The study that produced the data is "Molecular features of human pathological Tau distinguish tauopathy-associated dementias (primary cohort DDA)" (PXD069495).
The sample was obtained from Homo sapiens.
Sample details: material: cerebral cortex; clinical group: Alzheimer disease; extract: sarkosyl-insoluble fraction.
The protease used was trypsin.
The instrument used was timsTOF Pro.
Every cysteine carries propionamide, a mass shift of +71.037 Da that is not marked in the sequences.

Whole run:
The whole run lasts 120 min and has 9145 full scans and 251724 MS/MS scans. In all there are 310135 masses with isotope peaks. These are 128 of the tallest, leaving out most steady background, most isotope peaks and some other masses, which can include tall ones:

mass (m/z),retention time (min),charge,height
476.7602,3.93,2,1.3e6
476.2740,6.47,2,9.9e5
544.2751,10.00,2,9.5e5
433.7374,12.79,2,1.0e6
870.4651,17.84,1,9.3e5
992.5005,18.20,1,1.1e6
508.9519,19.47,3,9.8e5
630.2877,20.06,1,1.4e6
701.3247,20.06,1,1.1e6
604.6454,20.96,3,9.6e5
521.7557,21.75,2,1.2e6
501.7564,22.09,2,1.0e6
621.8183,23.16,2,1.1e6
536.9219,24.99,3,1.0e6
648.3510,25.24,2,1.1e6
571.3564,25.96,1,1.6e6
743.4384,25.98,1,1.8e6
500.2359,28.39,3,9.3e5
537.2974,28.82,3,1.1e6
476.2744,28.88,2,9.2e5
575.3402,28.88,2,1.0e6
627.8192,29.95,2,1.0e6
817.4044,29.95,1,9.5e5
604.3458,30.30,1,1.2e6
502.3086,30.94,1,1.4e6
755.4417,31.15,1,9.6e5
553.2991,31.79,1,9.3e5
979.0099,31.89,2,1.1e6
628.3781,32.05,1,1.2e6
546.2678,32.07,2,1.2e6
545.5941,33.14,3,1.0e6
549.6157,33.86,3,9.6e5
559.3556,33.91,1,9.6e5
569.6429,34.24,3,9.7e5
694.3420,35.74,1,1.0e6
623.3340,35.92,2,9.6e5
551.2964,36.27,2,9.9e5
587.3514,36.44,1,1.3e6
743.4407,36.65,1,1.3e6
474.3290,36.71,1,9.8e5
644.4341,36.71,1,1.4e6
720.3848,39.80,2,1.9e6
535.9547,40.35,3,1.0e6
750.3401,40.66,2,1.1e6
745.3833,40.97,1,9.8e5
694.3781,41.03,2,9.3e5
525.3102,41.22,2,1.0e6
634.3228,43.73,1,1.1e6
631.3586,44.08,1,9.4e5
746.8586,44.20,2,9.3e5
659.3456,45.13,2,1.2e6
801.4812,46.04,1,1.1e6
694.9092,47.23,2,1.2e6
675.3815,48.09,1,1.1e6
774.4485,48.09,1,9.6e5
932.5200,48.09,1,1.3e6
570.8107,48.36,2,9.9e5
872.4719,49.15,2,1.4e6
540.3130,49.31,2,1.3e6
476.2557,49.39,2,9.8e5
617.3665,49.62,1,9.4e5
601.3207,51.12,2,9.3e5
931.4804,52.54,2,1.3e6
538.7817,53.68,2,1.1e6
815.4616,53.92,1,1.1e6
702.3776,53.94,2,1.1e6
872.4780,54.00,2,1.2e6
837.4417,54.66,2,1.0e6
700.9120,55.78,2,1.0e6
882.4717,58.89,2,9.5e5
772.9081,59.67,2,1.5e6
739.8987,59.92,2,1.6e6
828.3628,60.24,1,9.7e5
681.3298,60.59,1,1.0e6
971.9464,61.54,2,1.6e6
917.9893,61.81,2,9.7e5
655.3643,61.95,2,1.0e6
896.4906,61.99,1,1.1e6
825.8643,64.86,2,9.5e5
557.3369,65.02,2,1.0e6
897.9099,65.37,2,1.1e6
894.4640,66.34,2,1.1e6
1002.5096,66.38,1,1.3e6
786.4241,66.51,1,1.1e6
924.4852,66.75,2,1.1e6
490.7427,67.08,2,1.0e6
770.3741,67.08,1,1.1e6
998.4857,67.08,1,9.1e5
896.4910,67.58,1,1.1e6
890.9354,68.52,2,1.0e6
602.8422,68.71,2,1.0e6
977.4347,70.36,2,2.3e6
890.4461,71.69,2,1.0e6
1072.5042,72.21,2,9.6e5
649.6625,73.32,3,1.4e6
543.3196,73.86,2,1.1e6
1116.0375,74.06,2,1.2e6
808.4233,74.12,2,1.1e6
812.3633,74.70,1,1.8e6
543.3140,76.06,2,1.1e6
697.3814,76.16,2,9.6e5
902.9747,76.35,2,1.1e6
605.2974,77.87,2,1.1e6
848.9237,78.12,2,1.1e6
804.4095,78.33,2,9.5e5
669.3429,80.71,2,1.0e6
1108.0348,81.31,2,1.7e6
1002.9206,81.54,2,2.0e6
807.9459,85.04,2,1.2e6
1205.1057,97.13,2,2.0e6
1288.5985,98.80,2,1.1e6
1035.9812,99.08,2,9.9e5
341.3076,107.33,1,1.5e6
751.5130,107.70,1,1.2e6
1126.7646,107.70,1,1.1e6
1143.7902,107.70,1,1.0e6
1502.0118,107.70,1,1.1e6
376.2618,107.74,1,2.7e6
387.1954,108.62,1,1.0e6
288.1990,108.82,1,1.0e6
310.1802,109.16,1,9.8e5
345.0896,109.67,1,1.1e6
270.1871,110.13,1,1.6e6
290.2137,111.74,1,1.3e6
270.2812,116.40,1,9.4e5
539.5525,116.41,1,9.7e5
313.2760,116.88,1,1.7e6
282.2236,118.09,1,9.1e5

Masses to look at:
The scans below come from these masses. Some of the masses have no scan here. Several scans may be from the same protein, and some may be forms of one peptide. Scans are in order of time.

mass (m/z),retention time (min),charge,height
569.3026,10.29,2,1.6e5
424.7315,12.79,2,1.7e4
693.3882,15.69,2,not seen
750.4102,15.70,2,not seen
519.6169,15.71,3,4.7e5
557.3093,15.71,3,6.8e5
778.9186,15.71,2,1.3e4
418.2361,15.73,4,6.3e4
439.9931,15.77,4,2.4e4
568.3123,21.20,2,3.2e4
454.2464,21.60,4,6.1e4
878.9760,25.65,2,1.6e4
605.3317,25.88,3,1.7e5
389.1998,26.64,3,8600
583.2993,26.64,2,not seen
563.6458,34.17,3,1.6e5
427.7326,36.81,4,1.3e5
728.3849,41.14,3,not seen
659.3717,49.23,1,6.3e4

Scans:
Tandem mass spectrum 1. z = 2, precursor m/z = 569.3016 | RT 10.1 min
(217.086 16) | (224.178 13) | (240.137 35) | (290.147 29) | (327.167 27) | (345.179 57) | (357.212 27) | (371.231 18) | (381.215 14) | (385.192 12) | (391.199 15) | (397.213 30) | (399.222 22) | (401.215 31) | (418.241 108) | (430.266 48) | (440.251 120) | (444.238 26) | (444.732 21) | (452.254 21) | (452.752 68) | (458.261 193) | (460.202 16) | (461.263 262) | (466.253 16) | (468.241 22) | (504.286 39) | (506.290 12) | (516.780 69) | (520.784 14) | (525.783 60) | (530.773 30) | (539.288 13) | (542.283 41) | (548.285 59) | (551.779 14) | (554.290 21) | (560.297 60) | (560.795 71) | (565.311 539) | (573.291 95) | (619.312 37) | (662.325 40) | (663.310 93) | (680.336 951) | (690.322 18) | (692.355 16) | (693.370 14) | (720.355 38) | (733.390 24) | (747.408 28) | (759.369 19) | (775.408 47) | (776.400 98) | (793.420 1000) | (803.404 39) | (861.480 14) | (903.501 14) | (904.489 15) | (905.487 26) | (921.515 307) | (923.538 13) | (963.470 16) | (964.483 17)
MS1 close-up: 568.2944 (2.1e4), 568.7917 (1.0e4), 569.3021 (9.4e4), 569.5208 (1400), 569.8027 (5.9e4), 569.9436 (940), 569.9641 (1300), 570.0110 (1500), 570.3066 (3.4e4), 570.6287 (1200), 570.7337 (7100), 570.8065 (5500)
Putative peptide: SEKLDFKDR
Estimated probability: 99%
Source protein: Microtubule-associated protein tau (MAPT, P10636)
Identified fragments:
* 290.147 = y2 +DR
* 418.241 = y3 +K
* 565.311 = y4 +F
* 680.336 = y5 +D
* 793.420 = y6 +L
* 397.213 = y6²⁺
* 921.515 = y7 +K
* 461.263 = y7²⁺
* 525.783 = y8²⁺ +E
* 217.086 = b2 +SE
* 345.179 = b3 +K
* 458.261 = b4 +L
* 573.291 = b5 +D
* 720.355 = b6 +F
* 963.470 = b8 +KD
* 401.215 = y3-NH3
* 548.285 = y4-NH3
* 662.325 = y5-H2O
* 663.310 = y5-NH3
* 775.408 = y6-H2O
* 776.400 = y6-NH3
* 903.501 = y7-H2O
* 904.489 = y7-NH3
* 452.254 = y7-H2O²⁺
* 452.752 = y7-NH3²⁺
* 516.780 = y8-H2O²⁺
* 327.167 = b3-H2O
* 440.251 = b4-H2O
* 430.266 = a4
* 560.297 = parent-H2O²⁺
* 357.212 = internal KLD
* 371.231 = internal EKL
* 391.199 = internal DFK
* 504.286 = internal KLDF
* 560.795 = parent-H2O²⁺+i

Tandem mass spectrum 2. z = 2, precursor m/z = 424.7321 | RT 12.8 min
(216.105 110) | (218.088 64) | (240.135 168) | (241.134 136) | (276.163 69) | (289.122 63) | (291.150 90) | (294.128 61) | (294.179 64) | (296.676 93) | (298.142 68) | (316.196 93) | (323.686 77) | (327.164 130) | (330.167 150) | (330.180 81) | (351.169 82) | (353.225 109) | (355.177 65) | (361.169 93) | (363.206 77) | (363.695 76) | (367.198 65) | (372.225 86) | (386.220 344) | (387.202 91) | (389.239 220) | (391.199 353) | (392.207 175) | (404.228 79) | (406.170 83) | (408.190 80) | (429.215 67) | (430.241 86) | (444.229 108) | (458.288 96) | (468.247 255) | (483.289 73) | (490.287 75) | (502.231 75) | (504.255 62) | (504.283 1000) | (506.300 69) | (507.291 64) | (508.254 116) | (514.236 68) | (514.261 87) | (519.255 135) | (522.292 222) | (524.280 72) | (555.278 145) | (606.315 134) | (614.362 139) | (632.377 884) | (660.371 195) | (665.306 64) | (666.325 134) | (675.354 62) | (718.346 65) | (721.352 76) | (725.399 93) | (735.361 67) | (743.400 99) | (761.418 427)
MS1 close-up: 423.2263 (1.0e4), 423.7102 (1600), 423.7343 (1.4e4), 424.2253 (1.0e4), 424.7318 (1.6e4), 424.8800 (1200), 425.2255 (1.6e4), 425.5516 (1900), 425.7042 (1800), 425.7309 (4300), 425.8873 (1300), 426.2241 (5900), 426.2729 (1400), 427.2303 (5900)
Against scan 1, the neutral mass is about 289.14 Da lighter. Shifted by that mass: scan 1's y5 to 391.199 (y3 here), y6 to 504.283 (y4 here), y7 to 632.377 (y5 here).
Putative peptide: SEKLD(-18.01)FK
Estimated probability: 70%
Source protein: Microtubule-associated protein tau (MAPT, P10636), if the peptide is right
Identified fragments:
* 294.179 = y2 +FK
* 391.199 = y3 +D(-18.01)
* 504.283 = y4 +L
* 632.377 = y5 +K
* 761.418 = y6 +E
* 555.278 = b5
* 614.362 = y5-H2O
* 327.164 = b3-H2O
* 468.247 = internal EKLD(-18.01)

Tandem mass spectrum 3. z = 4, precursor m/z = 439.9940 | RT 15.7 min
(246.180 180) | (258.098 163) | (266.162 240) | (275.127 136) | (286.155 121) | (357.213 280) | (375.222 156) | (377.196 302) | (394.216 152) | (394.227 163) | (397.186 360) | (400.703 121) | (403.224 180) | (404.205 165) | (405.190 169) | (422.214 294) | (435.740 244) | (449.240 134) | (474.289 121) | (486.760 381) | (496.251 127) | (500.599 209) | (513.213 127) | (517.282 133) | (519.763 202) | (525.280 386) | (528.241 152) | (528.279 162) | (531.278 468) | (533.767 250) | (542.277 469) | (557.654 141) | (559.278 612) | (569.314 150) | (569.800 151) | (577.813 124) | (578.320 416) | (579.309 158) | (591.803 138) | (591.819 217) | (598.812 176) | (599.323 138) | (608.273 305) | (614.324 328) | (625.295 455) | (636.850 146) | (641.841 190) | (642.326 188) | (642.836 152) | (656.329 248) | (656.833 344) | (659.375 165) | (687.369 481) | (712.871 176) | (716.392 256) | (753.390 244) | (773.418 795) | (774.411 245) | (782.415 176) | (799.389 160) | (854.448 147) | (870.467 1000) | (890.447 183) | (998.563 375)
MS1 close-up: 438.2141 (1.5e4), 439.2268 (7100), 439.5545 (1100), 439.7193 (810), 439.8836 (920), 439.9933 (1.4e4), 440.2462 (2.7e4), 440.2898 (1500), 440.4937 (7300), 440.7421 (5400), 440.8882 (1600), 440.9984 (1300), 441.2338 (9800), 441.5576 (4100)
Putative peptide: SLGNIHHKPGGGQVEVK
Estimated probability: 99%
Source protein: Microtubule-associated protein tau (MAPT, P10636)
Identified fragments:
* 246.180 = y2 +VK
* 375.222 = y3 +E
* 474.289 = y4 +V
* 659.375 = y6 +GQ
* 716.392 = y7 +G
* 773.418 = y8 +G
* 870.467 = y9 +P
* 435.740 = y9²⁺
* 998.563 = y10 +K
* 636.850 = y12²⁺ +HH
* 500.599 = y14³⁺ +NI
* 642.326 = b13²⁺
* 357.213 = y3-H2O
* 569.800 = b12-NH3²⁺
* 422.214 = internal GNIH
* 496.251 = internal PGGGQV

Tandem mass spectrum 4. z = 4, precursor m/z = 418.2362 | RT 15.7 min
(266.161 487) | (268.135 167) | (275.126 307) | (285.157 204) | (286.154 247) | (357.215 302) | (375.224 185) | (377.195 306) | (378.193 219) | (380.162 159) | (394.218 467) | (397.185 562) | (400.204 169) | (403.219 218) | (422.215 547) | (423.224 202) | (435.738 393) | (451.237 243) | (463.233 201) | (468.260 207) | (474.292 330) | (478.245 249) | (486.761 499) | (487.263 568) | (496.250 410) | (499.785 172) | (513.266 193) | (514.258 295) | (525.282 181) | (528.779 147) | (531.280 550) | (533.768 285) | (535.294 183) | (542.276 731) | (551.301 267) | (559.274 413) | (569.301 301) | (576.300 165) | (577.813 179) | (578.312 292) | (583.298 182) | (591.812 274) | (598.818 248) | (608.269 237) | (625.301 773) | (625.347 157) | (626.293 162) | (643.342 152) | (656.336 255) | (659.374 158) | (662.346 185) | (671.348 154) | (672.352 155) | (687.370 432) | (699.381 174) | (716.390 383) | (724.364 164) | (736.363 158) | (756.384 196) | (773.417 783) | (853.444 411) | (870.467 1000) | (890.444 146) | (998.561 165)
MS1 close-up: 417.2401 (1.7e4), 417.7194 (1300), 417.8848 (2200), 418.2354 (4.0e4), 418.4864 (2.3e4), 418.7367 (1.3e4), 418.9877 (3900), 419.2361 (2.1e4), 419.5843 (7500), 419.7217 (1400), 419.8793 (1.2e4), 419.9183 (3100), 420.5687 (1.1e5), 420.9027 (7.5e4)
Relative to scan 3, this peptide measures about 87.03 Da lighter. The peaks in common include that scan's y3, y4, y6, y7, y8, y9, y9²⁺ and y10. Shifted by that mass, divided by the ion's charge: scan 3's b13²⁺ to 598.818 (b12²⁺ here).
Putative peptide: LGNIHHKPGGGQVEVK
Estimated probability: 98%
Source protein: Microtubule-associated protein tau (MAPT, P10636)
Identified fragments:
* 375.224 = y3 +EVK
* 474.292 = y4 +V
* 659.374 = y6 +GQ
* 716.390 = y7 +G
* 773.417 = y8 +G
* 870.467 = y9 +P
* 435.738 = y9²⁺
* 998.561 = y10 +K
* 499.785 = y10²⁺
* 285.157 = b3 +LGN
* 535.294 = b5 +IH
* 672.352 = b6 +H
* 598.818 = b12²⁺
* 357.215 = y3-H2O
* 756.384 = y8-NH3
* 853.444 = y9-NH3
* 397.185 = internal PGGGQ
* 403.219 = internal HHK
* 422.215 = internal GNIH
* 496.250 = internal PGGGQV

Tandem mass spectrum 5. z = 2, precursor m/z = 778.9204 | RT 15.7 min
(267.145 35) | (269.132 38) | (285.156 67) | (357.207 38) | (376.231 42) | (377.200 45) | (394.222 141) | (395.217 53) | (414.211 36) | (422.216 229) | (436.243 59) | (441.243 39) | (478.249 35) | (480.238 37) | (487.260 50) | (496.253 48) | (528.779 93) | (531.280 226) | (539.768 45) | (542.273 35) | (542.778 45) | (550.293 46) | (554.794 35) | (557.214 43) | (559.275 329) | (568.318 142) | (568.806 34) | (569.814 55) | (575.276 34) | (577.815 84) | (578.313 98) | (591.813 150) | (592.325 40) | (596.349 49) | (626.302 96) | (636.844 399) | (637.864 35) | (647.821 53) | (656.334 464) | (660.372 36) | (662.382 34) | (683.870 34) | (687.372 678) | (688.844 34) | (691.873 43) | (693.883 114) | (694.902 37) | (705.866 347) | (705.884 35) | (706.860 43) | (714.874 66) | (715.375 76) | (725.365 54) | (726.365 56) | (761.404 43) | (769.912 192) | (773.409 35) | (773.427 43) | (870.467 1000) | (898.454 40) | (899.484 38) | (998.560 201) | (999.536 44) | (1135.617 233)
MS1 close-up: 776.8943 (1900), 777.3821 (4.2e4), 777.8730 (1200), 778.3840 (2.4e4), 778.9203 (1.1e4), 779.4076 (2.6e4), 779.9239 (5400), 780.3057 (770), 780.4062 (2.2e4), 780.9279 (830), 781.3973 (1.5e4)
Compared with scan 4, the neutral mass is about 113.09 Da lighter. The two peak together, so the shorter may have broken off the longer in the ion source. Recurring here: scan 4's y8, y9 and y10. Moved by the same mass, divided by the ion's charge: that scan's b6 to 559.275 (b5 here), b12²⁺ to 542.273 (b11²⁺ here).
Putative peptide: GNIHHKPGGGQVEVK
Estimated probability: 99%
Source protein: Microtubule-associated protein tau (MAPT, P10636)
Identified fragments:
* 773.409 = y8
* 870.467 = y9 +P
* 998.560 = y10 +K
* 1135.617 = y11 +H
* 568.318 = y11²⁺
* 636.844 = y12²⁺ +H
* 285.156 = b3 +GNI
* 422.216 = b4 +H
* 559.275 = b5 +H
* 687.372 = b6 +K
* 898.454 = b9 +PGG
* 478.249 = b10²⁺ +G
* 542.273 = b11²⁺ +Q
* 591.813 = b12²⁺ +V
* 656.334 = b13²⁺ +E
* 705.866 = b14²⁺ +V
* 357.207 = y3-H2O
* 267.145 = b3-H2O
* 647.821 = b13-NH3²⁺
* 394.222 = a4
* 531.280 = a5
* 769.912 = parent-H2O²⁺
* 496.253 = internal PGGGQV
* 542.778 = b11²⁺+i

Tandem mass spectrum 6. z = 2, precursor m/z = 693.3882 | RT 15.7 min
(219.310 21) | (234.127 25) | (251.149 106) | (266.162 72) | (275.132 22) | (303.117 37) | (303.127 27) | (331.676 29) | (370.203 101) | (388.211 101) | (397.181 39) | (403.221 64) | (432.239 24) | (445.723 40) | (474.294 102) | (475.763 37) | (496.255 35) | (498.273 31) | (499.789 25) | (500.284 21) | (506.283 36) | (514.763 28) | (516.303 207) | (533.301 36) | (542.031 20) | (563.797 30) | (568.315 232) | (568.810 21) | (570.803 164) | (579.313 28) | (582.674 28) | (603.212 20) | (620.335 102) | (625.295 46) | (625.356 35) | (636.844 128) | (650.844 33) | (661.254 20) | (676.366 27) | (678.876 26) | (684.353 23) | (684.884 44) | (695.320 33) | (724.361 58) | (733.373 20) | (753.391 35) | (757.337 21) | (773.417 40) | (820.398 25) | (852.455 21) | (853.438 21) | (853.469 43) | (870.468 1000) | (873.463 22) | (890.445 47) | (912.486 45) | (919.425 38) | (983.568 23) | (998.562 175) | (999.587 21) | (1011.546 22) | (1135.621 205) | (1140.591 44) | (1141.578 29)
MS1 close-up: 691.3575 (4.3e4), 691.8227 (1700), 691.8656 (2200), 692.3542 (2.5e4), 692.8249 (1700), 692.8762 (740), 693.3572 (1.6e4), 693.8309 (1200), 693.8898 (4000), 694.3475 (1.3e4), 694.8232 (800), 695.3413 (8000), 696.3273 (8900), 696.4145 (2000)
Compared with scan 5, this peptide measures about 171.06 Da lighter. The peaks in common include that scan's y8, y9, y10, y11, y11²⁺ and y12²⁺. Moved by the same mass, divided by the ion's charge: scan 5's b4 to 251.149 (b2 here), b5 to 388.211 (b3 here), b6 to 516.303 (b4 here), b12²⁺ to 506.283 (b10²⁺ here), b13²⁺ to 570.803 (b11²⁺ here).
Putative peptide: IHHKPGGGQVEVK
Estimated probability: 99%
Source protein: Microtubule-associated protein tau (MAPT, P10636)
Identified fragments:
* 474.294 = y4
* 773.417 = y8
* 870.468 = y9 +P
* 998.562 = y10 +K
* 499.789 = y10²⁺
* 1135.621 = y11 +H
* 568.315 = y11²⁺
* 636.844 = y12²⁺ +H
* 251.149 = b2 +IH
* 388.211 = b3 +H
* 516.303 = b4 +K
* 912.486 = b9
* 1011.546 = b10 +V
* 506.283 = b10²⁺
* 1140.591 = b11 +E
* 570.803 = b11²⁺
* 620.335 = b12²⁺ +V
* 852.455 = y9-H2O
* 853.438 = y9-NH3
* 370.203 = b3-H2O
* 266.162 = internal HK
* 397.181 = internal PGGGQ
* 403.221 = internal HHK
* 496.255 = internal PGGGQV

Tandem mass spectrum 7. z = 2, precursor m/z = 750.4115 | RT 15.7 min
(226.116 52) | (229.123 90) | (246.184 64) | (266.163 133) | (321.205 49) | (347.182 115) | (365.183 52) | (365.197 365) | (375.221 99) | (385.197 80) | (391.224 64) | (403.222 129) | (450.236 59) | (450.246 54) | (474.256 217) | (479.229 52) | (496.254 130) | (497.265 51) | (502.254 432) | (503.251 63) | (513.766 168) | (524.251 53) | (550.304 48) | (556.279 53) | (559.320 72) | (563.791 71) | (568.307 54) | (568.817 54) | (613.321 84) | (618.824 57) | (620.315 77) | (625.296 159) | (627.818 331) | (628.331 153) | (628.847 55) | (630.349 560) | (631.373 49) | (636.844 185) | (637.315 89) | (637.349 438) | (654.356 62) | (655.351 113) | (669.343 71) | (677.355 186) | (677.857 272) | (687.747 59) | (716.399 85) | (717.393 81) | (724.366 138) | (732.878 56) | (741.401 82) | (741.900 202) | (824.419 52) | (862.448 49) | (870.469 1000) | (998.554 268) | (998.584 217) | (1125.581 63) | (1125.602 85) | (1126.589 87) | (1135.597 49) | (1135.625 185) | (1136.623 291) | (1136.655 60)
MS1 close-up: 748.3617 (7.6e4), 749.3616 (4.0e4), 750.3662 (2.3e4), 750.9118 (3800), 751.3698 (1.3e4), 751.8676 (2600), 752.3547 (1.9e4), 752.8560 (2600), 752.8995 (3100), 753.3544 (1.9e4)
Against scan 5, this peptide measures about 57.02 Da lighter. Shared peaks include that scan's y9, y10, y11, y11²⁺ and y12²⁺. Moved by the same mass, divided by the ion's charge: that scan's b4 to 365.197 (b3 here), b5 to 502.254 (b4 here), b6 to 630.349 (b5 here), b11²⁺ to 513.766 (b10²⁺ here), b13²⁺ to 627.818 (b12²⁺ here).
Putative peptide: NIHHKPGGGQVEVK
Estimated probability: 99%
Source protein: Microtubule-associated protein tau (MAPT, P10636)
Identified fragments:
* 246.184 = y2 +VK
* 375.221 = y3 +E
* 716.399 = y7
* 870.469 = y9 +PG
* 998.554 = y10 +K
* 1135.625 = y11 +H
* 568.307 = y11²⁺
* 636.844 = y12²⁺ +H
* 365.197 = b3 +NIH
* 502.254 = b4 +H
* 630.349 = b5 +K
* 513.766 = b10²⁺
* 1125.581 = b11 +V
* 627.818 = b12²⁺ +E
* 677.355 = b13²⁺ +V
* 559.320 = y11-H2O²⁺
* 628.331 = y12-NH3²⁺
* 347.182 = b3-H2O
* 613.321 = b5-NH3
* 824.419 = b8-NH3
* 618.824 = b12-H2O²⁺
* 474.256 = a4
* 741.401 = parent-H2O²⁺
* 741.900 = parent-NH3²⁺
* 266.163 = internal HK
* 403.222 = internal HHK
* 496.254 = internal PGGGQV
* 677.857 = b13²⁺+i
* 1126.589 = b11+i

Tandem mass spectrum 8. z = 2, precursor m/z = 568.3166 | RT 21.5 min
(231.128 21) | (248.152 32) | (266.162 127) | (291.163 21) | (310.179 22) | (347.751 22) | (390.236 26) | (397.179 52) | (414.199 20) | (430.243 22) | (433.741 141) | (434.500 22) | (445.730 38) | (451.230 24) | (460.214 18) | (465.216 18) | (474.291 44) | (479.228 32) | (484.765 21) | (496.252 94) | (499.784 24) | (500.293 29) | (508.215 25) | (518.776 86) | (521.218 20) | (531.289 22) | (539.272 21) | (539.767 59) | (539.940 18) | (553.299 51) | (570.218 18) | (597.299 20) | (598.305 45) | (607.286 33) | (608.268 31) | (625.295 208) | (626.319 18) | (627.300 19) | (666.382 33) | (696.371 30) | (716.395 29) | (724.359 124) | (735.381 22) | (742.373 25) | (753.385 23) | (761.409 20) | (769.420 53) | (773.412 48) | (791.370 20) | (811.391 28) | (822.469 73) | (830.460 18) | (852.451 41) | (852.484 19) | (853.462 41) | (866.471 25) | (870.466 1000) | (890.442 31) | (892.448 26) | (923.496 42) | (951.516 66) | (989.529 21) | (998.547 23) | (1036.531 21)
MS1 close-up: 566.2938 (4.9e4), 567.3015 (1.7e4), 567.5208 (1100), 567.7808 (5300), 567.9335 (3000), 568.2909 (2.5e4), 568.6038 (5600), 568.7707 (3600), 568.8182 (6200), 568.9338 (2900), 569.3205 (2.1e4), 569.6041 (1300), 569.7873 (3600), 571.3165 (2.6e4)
Against scan 6, this peptide measures about 250.14 Da lighter. Shared peaks include scan 6's y4, y8, y9, y10 and y10²⁺. Moved by the same mass, divided by the ion's charge: that scan's b4 to 266.162 (b2 here), b10 to 761.409 (b8 here), b11 to 890.442 (b9 here), b11²⁺ to 445.730 (b9²⁺ here).
Putative peptide: HKPGGGQVEVK
Estimated probability: 99%
Source protein: Microtubule-associated protein tau (MAPT, P10636)
Identified fragments:
* 474.291 = y4
* 716.395 = y7 +GGQ
* 773.412 = y8 +G
* 870.466 = y9 +P
* 998.547 = y10 +K
* 499.784 = y10²⁺
* 266.162 = b2 +HK
* 761.409 = b8
* 890.442 = b9 +E
* 445.730 = b9²⁺
* 989.529 = b10 +V
* 852.451 = y9-H2O
* 248.152 = b2-H2O
* 414.199 = internal GQVE
* 496.252 = internal PGGGQV
* 853.462 = y9-H2O+i

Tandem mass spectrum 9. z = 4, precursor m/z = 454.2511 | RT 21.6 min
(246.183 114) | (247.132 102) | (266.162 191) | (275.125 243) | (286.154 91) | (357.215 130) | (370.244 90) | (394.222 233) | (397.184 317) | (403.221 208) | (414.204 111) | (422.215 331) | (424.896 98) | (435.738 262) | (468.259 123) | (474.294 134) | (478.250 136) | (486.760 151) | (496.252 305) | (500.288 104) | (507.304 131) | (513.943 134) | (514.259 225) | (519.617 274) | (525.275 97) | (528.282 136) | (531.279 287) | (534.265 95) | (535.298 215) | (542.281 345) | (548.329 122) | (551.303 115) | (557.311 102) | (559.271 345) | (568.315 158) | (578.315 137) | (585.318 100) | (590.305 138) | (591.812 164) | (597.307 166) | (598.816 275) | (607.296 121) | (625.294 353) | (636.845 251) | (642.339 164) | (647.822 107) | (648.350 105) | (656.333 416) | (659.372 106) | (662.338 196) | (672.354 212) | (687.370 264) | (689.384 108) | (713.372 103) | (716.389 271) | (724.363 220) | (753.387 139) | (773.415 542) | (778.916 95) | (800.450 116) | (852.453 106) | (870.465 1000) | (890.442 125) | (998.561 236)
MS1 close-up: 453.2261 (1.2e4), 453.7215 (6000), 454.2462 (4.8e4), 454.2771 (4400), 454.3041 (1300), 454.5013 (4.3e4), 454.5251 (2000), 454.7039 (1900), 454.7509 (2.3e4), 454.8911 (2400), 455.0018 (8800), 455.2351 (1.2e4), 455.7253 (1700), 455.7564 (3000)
Relative to scan 3, the neutral mass is about 57.03 Da heavier. Recurring here: that scan's y4, y6, y7, y8, y9, y9²⁺, y10 and y12²⁺. Shifted by that mass, divided by the ion's charge: scan 3's y14³⁺ to 519.617 (y15³⁺ here).
Putative peptide: GSLGNIHHKPGGGQVEVK
Estimated probability: 99%
Source protein: Microtubule-associated protein tau (MAPT, P10636)
Identified fragments:
* 246.183 = y2 +VK
* 474.294 = y4 +VE
* 659.372 = y6 +GQ
* 716.389 = y7 +G
* 773.415 = y8 +G
* 870.465 = y9 +P
* 435.738 = y9²⁺
* 998.561 = y10 +K
* 568.315 = y11²⁺ +H
* 636.845 = y12²⁺ +H
* 424.896 = y12³⁺
* 778.916 = y15²⁺ +GNI
* 519.617 = y15³⁺
* 557.311 = y16³⁺ +L
* 578.315 = b12²⁺
* 357.215 = y3-H2O
* 585.318 = y5-NH3
* 642.339 = y6-NH3
* 852.453 = y9-H2O
* 525.275 = b6-NH3
* 662.338 = b7-NH3
* 397.184 = internal PGGGQ
* 403.221 = internal HHK
* 422.215 = internal GNIH
* 496.252 = internal PGGGQV

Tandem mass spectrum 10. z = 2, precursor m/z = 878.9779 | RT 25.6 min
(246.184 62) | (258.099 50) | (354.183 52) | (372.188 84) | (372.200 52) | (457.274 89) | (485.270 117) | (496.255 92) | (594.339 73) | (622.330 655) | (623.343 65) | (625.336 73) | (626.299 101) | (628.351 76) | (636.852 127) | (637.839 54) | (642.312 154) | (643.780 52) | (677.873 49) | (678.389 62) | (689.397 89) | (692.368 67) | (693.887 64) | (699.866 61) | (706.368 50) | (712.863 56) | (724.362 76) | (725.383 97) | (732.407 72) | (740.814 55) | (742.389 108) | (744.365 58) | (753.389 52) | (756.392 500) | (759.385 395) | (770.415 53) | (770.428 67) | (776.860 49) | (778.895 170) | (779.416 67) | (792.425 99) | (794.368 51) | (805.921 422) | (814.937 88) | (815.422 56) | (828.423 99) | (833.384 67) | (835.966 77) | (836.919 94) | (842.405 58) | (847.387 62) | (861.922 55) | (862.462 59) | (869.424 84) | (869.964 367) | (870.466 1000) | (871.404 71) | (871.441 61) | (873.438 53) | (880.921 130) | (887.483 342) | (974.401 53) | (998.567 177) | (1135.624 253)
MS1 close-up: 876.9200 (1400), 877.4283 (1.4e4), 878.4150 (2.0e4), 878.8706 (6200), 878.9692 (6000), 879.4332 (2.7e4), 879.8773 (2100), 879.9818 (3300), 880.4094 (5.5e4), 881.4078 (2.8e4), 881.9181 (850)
Same neutral mass as scan 3, in a different charge state, but 10 min later. Shared peaks include scan 3's y2, y9, y10 and y12²⁺.
Putative peptide: SLGNIHHKPGGGQVEVK
Estimated probability: 90%
Source protein: Microtubule-associated protein tau (MAPT, P10636)
Identified fragments:
* 246.184 = y2 +VK
* 870.466 = y9
* 998.567 = y10 +K
* 1135.624 = y11 +H
* 636.852 = y12²⁺ +H
* 372.188 = b4
* 485.270 = b5 +I
* 622.330 = b6 +H
* 759.385 = b7 +H
* 887.483 = b8 +K
* 756.392 = b15²⁺
* 805.921 = b16²⁺ +V
* 457.274 = y4-NH3
* 770.415 = y15-NH3²⁺
* 354.183 = b4-H2O
* 594.339 = a6
* 869.964 = parent-H2O²⁺
* 496.255 = internal PGGGQV

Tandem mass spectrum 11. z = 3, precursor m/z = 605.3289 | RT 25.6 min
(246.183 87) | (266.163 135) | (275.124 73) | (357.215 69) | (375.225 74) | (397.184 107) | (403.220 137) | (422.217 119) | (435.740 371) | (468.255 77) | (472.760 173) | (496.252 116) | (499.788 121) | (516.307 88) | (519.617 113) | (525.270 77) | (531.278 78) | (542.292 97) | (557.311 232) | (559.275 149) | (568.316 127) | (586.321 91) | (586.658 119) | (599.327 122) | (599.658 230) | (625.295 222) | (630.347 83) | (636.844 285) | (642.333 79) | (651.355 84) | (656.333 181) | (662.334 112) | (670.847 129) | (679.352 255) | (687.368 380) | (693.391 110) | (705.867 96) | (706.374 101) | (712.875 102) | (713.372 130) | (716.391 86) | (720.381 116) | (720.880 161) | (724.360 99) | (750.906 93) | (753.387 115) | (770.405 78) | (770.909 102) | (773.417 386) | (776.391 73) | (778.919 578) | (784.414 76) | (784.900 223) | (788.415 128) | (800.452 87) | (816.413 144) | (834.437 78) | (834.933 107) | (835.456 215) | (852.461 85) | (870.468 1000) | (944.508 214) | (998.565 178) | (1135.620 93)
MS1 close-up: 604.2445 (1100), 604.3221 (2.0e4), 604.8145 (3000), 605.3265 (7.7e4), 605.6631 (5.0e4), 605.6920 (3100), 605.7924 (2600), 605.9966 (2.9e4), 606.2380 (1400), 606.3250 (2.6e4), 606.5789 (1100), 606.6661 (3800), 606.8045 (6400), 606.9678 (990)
The same neutral mass as scan 9, in a different charge state, but 4 min later. Recurring here: that scan's y9, y9²⁺, y10, y11²⁺, y12²⁺, y15²⁺, y15³⁺ and y16³⁺.
Putative peptide: GSLGNIHHKPGGGQVEVK
Estimated probability: 99%
Source protein: Microtubule-associated protein tau (MAPT, P10636)
Identified fragments:
* 246.183 = y2 +VK
* 375.225 = y3 +E
* 716.391 = y7
* 773.417 = y8 +G
* 870.468 = y9 +P
* 435.740 = y9²⁺
* 998.565 = y10 +K
* 499.788 = y10²⁺
* 1135.620 = y11 +H
* 568.316 = y11²⁺
* 636.844 = y12²⁺ +H
* 693.391 = y13²⁺ +I
* 778.919 = y15²⁺ +GN
* 519.617 = y15³⁺
* 835.456 = y16²⁺ +L
* 557.311 = y16³⁺
* 586.321 = y17³⁺ +S
* 542.292 = b6
* 679.352 = b7 +H
* 816.413 = b8 +H
* 944.508 = b9 +K
* 472.760 = b9²⁺
* 670.847 = b14²⁺
* 720.381 = b15²⁺ +V
* 784.900 = b16²⁺ +E
* 834.437 = b17²⁺ +V
* 357.215 = y3-H2O
* 852.461 = y9-H2O
* 770.405 = y15-NH3²⁺
* 525.270 = b6-NH3
* 662.334 = b7-NH3
* 776.391 = b16-NH3²⁺
* 651.355 = a7
* 788.415 = a8
* 599.327 = parent-H2O³⁺
* 599.658 = parent-NH3³⁺
* 266.163 = internal HK
* 275.124 = internal HH
* 397.184 = internal PGGGQ
* 403.220 = internal HHK
* 422.217 = internal GNIH
* 496.252 = internal PGGGQV
* 516.307 = internal IHHK
* 586.658 = y17³⁺+i
* 720.880 = b15²⁺+i
* 770.909 = y15-NH3²⁺+i
* 834.933 = b17²⁺+i

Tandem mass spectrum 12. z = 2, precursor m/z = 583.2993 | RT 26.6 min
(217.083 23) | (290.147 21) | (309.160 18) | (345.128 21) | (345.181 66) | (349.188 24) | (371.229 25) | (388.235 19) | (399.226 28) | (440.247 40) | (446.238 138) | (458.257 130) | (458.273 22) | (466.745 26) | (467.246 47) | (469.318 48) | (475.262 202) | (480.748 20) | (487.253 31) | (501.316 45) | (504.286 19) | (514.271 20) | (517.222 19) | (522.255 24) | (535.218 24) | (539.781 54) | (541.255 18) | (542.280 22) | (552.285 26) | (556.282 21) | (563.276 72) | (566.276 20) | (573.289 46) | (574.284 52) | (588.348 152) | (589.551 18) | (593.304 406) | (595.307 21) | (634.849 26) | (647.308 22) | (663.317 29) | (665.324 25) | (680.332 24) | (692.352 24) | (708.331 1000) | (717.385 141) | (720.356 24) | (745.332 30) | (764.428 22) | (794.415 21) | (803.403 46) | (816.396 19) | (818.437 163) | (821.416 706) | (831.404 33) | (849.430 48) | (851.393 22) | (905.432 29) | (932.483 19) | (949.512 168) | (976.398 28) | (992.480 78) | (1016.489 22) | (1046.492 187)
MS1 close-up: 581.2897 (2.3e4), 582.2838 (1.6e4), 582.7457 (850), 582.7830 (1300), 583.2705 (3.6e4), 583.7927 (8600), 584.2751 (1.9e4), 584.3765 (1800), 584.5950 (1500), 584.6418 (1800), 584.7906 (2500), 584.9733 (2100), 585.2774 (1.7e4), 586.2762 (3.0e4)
Against scan 1, the neutral mass is about 28.00 Da heavier. Recurring here: that scan's b2, b3, b4, b5, b6 and y2. Shifted by that mass: scan 1's y3 to 446.238, y4 to 593.304, y5 to 708.331, y6 to 821.416, y7 to 949.512.
Putative peptide: SEKLDFK(+27.99)DR
Estimated probability: 90%
Source protein: Microtubule-associated protein tau (MAPT, P10636)
Identified fragments:
* 290.147 = y2 +DR
* 446.238 = y3 +K(+27.99)
* 593.304 = y4 +F
* 708.331 = y5 +D
* 821.416 = y6 +L
* 949.512 = y7 +K
* 475.262 = y7²⁺
* 539.781 = y8²⁺ +E
* 217.083 = b2 +SE
* 345.181 = b3 +K
* 458.257 = b4 +L
* 573.289 = b5 +D
* 720.356 = b6 +F
* 803.403 = y6-H2O
* 932.483 = y7-NH3
* 466.745 = y7-NH3²⁺
* 440.247 = b4-H2O
* 371.229 = internal EKL
* 504.286 = internal KLDF

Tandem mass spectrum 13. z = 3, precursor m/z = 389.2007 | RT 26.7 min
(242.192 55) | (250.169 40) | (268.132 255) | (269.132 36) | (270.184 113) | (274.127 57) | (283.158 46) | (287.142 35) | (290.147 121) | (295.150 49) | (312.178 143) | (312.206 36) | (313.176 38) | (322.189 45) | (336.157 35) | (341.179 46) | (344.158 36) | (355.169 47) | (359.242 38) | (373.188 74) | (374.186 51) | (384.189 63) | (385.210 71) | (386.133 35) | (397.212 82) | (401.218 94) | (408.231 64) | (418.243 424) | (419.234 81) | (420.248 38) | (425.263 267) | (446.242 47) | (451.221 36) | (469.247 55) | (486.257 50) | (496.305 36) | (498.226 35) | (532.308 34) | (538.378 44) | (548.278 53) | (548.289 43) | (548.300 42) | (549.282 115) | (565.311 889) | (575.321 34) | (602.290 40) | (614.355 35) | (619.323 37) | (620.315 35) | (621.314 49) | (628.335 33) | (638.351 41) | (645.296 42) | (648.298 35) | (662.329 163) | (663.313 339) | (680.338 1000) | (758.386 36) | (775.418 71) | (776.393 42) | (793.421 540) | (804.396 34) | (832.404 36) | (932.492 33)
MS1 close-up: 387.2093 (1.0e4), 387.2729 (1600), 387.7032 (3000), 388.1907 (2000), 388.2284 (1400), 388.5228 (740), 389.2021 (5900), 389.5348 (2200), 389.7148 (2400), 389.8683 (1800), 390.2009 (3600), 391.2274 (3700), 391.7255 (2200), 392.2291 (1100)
Relative to scan 1, the neutral mass is about 27.99 Da heavier. Shared peaks include that scan's y2, y3, y4, y5, y6 and y6²⁺. Shifted by that mass: scan 1's b4 to 486.257.
Putative peptide: (+27.99)-SEKLDFKDR
Estimated probability: 85%
Source protein: Microtubule-associated protein tau (MAPT, P10636)
Identified fragments:
* 290.147 = y2 +DR
* 418.243 = y3 +K
* 565.311 = y4 +F
* 283.158 = y4²⁺
* 680.338 = y5 +D
* 793.421 = y6 +L
* 397.212 = y6²⁺
* 486.257 = b4
* 401.218 = y3-NH3
* 548.278 = y4-NH3
* 662.329 = y5-H2O
* 663.313 = y5-NH3
* 775.418 = y6-H2O
* 776.393 = y6-NH3

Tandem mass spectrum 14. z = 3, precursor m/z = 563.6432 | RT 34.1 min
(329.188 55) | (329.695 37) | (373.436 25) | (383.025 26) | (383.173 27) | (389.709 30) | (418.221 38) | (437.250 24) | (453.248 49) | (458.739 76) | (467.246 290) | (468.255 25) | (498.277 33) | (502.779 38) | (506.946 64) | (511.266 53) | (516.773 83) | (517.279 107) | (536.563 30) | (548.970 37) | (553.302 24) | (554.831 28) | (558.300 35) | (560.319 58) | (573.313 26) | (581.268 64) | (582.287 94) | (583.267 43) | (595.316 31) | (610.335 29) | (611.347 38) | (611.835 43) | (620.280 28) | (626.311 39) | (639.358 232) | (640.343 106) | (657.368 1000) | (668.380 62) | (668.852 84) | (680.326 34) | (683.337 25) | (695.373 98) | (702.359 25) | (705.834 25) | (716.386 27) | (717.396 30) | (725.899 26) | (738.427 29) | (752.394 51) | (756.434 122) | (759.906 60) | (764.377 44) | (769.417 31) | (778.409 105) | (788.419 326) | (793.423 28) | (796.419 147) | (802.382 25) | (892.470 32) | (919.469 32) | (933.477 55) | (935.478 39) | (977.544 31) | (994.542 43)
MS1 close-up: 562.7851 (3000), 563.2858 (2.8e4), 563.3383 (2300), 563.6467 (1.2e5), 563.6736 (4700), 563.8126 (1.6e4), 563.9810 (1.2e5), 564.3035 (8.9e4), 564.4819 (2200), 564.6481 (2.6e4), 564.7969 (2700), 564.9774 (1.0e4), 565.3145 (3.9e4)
Putative peptide: IGS(-18.01)LDNITHVPGGGNKK
Estimated probability: 65%
Alternatives: IGSLD(-18.01)NITHVPGGGNKK (confidence 15%)
Source protein: Microtubule-associated protein tau (MAPT, P10636)
Identified fragments under the best match:
* 560.319 = y6
* 657.368 = y7 +P
* 329.188 = y7²⁺
* 756.434 = y8 +V
* 994.542 = y10 +TH
* 611.347 = y12²⁺ +NI
* 668.852 = y13²⁺ +D
* 759.906 = y15²⁺ +S(-18.01)L
* 788.419 = y16²⁺ +G
* 582.287 = b6
* 695.373 = b7 +I
* 796.419 = b8 +T
* 933.477 = b9 +H
* 467.246 = b9²⁺
* 516.773 = b10²⁺ +V
* 640.343 = y7-NH3
* 716.386 = y14-H2O²⁺
* 778.409 = b8-H2O
* 511.266 = internal PGGGNK
* 517.279 = b10²⁺+i

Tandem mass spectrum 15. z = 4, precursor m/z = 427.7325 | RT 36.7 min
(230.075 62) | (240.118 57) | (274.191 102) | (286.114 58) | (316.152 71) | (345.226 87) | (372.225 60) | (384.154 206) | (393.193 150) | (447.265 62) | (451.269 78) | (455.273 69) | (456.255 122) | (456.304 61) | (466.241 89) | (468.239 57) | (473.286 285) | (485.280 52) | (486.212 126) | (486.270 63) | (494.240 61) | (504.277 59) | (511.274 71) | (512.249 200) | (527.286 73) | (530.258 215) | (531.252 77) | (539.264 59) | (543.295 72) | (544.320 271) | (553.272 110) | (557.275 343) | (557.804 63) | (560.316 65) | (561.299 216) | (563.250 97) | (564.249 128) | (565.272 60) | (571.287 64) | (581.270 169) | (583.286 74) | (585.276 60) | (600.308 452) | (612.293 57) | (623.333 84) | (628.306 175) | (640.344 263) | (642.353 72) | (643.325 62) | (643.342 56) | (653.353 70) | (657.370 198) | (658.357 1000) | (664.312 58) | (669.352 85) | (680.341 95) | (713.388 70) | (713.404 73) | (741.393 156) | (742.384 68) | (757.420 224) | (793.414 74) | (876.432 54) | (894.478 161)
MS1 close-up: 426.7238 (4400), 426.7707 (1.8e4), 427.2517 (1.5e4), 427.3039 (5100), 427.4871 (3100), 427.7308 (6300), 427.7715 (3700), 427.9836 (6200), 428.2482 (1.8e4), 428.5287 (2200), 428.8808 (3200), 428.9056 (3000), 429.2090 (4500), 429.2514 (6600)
Putative peptide: IGSLDNITHVPGGGN(+0.98)KK
Estimated probability: 80%
Source protein: Microtubule-associated protein tau (MAPT, P10636), if the peptide is right
Identified fragments:
* 447.265 = y4
* 504.277 = y5 +G
* 561.299 = y6 +G
* 658.357 = y7 +P
* 757.420 = y8 +V
* 894.478 = y9 +H
* 669.352 = y13²⁺
* 600.308 = b6
* 713.388 = b7 +I
* 372.225 = y3-H2O
* 468.239 = b5-H2O
* 583.286 = b6-NH3
* 316.152 = internal SLD
* 384.154 = internal PGGGN(+0.98)
* 451.269 = internal ITHV
* 466.241 = internal NITH
* 512.249 = internal PGGGN(+0.98)K

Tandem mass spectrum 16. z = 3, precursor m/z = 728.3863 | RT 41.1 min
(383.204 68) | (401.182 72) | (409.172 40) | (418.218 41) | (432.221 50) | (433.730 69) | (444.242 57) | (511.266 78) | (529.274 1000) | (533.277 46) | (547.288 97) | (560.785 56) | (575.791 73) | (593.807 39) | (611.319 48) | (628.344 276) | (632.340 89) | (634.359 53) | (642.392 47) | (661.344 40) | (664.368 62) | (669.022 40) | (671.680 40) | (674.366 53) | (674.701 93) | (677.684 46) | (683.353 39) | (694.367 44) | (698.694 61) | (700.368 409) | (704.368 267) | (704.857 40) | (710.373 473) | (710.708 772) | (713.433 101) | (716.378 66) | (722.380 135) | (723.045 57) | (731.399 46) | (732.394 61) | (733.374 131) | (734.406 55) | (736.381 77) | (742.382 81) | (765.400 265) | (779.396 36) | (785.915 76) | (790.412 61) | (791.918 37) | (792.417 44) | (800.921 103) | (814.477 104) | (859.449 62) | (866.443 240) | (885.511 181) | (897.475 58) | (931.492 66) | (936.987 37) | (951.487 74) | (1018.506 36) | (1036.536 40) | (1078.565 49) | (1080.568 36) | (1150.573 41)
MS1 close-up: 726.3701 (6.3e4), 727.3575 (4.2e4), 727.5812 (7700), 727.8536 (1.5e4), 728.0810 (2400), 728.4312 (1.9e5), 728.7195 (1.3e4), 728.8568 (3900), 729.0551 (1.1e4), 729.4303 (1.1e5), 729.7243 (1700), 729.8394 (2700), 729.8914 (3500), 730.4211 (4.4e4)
Putative peptide: VQSK(+162.05)IGSLDNITHVPGGGNK
Estimated probability: 35%
Source protein: Microtubule-associated protein tau (MAPT, P10636), if the peptide is right
Identified fragments:
* 432.221 = y5
* 529.274 = y6 +P
* 628.344 = y7 +V
* 765.400 = y8 +H
* 383.204 = y8²⁺
* 866.443 = y9 +T
* 433.730 = y9²⁺
* 547.288 = y11²⁺ +NI
* 661.344 = y13²⁺ +LD
* 704.857 = y14²⁺ +S
* 733.374 = y15²⁺ +G
* 611.319 = y7-NH3
* 593.807 = b10-H2O²⁺
* 722.380 = parent-H2O³⁺

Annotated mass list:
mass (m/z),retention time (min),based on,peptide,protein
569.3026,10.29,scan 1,SEKLDFKDR,MAPT
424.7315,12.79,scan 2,SEKLD(-18.01)FK (uncertain),"MAPT, if the peptide is right"
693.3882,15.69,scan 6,IHHKPGGGQVEVK,MAPT
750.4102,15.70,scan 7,NIHHKPGGGQVEVK,MAPT
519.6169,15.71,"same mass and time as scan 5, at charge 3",GNIHHKPGGGQVEVK,MAPT
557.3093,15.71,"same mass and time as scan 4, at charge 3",LGNIHHKPGGGQVEVK,MAPT
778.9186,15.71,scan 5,GNIHHKPGGGQVEVK,MAPT
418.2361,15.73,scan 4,LGNIHHKPGGGQVEVK,MAPT
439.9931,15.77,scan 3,SLGNIHHKPGGGQVEVK,MAPT
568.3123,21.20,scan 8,HKPGGGQVEVK,MAPT
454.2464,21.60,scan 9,GSLGNIHHKPGGGQVEVK,MAPT
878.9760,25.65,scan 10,SLGNIHHKPGGGQVEVK,MAPT
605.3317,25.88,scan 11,GSLGNIHHKPGGGQVEVK,MAPT
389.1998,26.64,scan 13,(+27.99)-SEKLDFKDR,MAPT
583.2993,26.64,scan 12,SEKLDFK(+27.99)DR,MAPT
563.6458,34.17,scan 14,IGS(-18.01)LDNITHVPGGGNKK (site uncertain),MAPT
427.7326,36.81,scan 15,IGSLDNITHVPGGGN(+0.98)KK (uncertain),"MAPT, if the peptide is right"
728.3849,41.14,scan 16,VQSK(+162.05)IGSLDNITHVPGGGNK (only a guess),"MAPT, if the peptide is right"
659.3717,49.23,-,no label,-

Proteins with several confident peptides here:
- Scans 1, 3, 4, 5, 6, 7, 8, 9, 10, 11, 12, 13 and 14: 9 peptides of Microtubule-associated protein tau (MAPT, P10636). These scans cover residues 640-666 and 671-687 of its 758 residues. Scans 2, 15 and 16 may belong here too.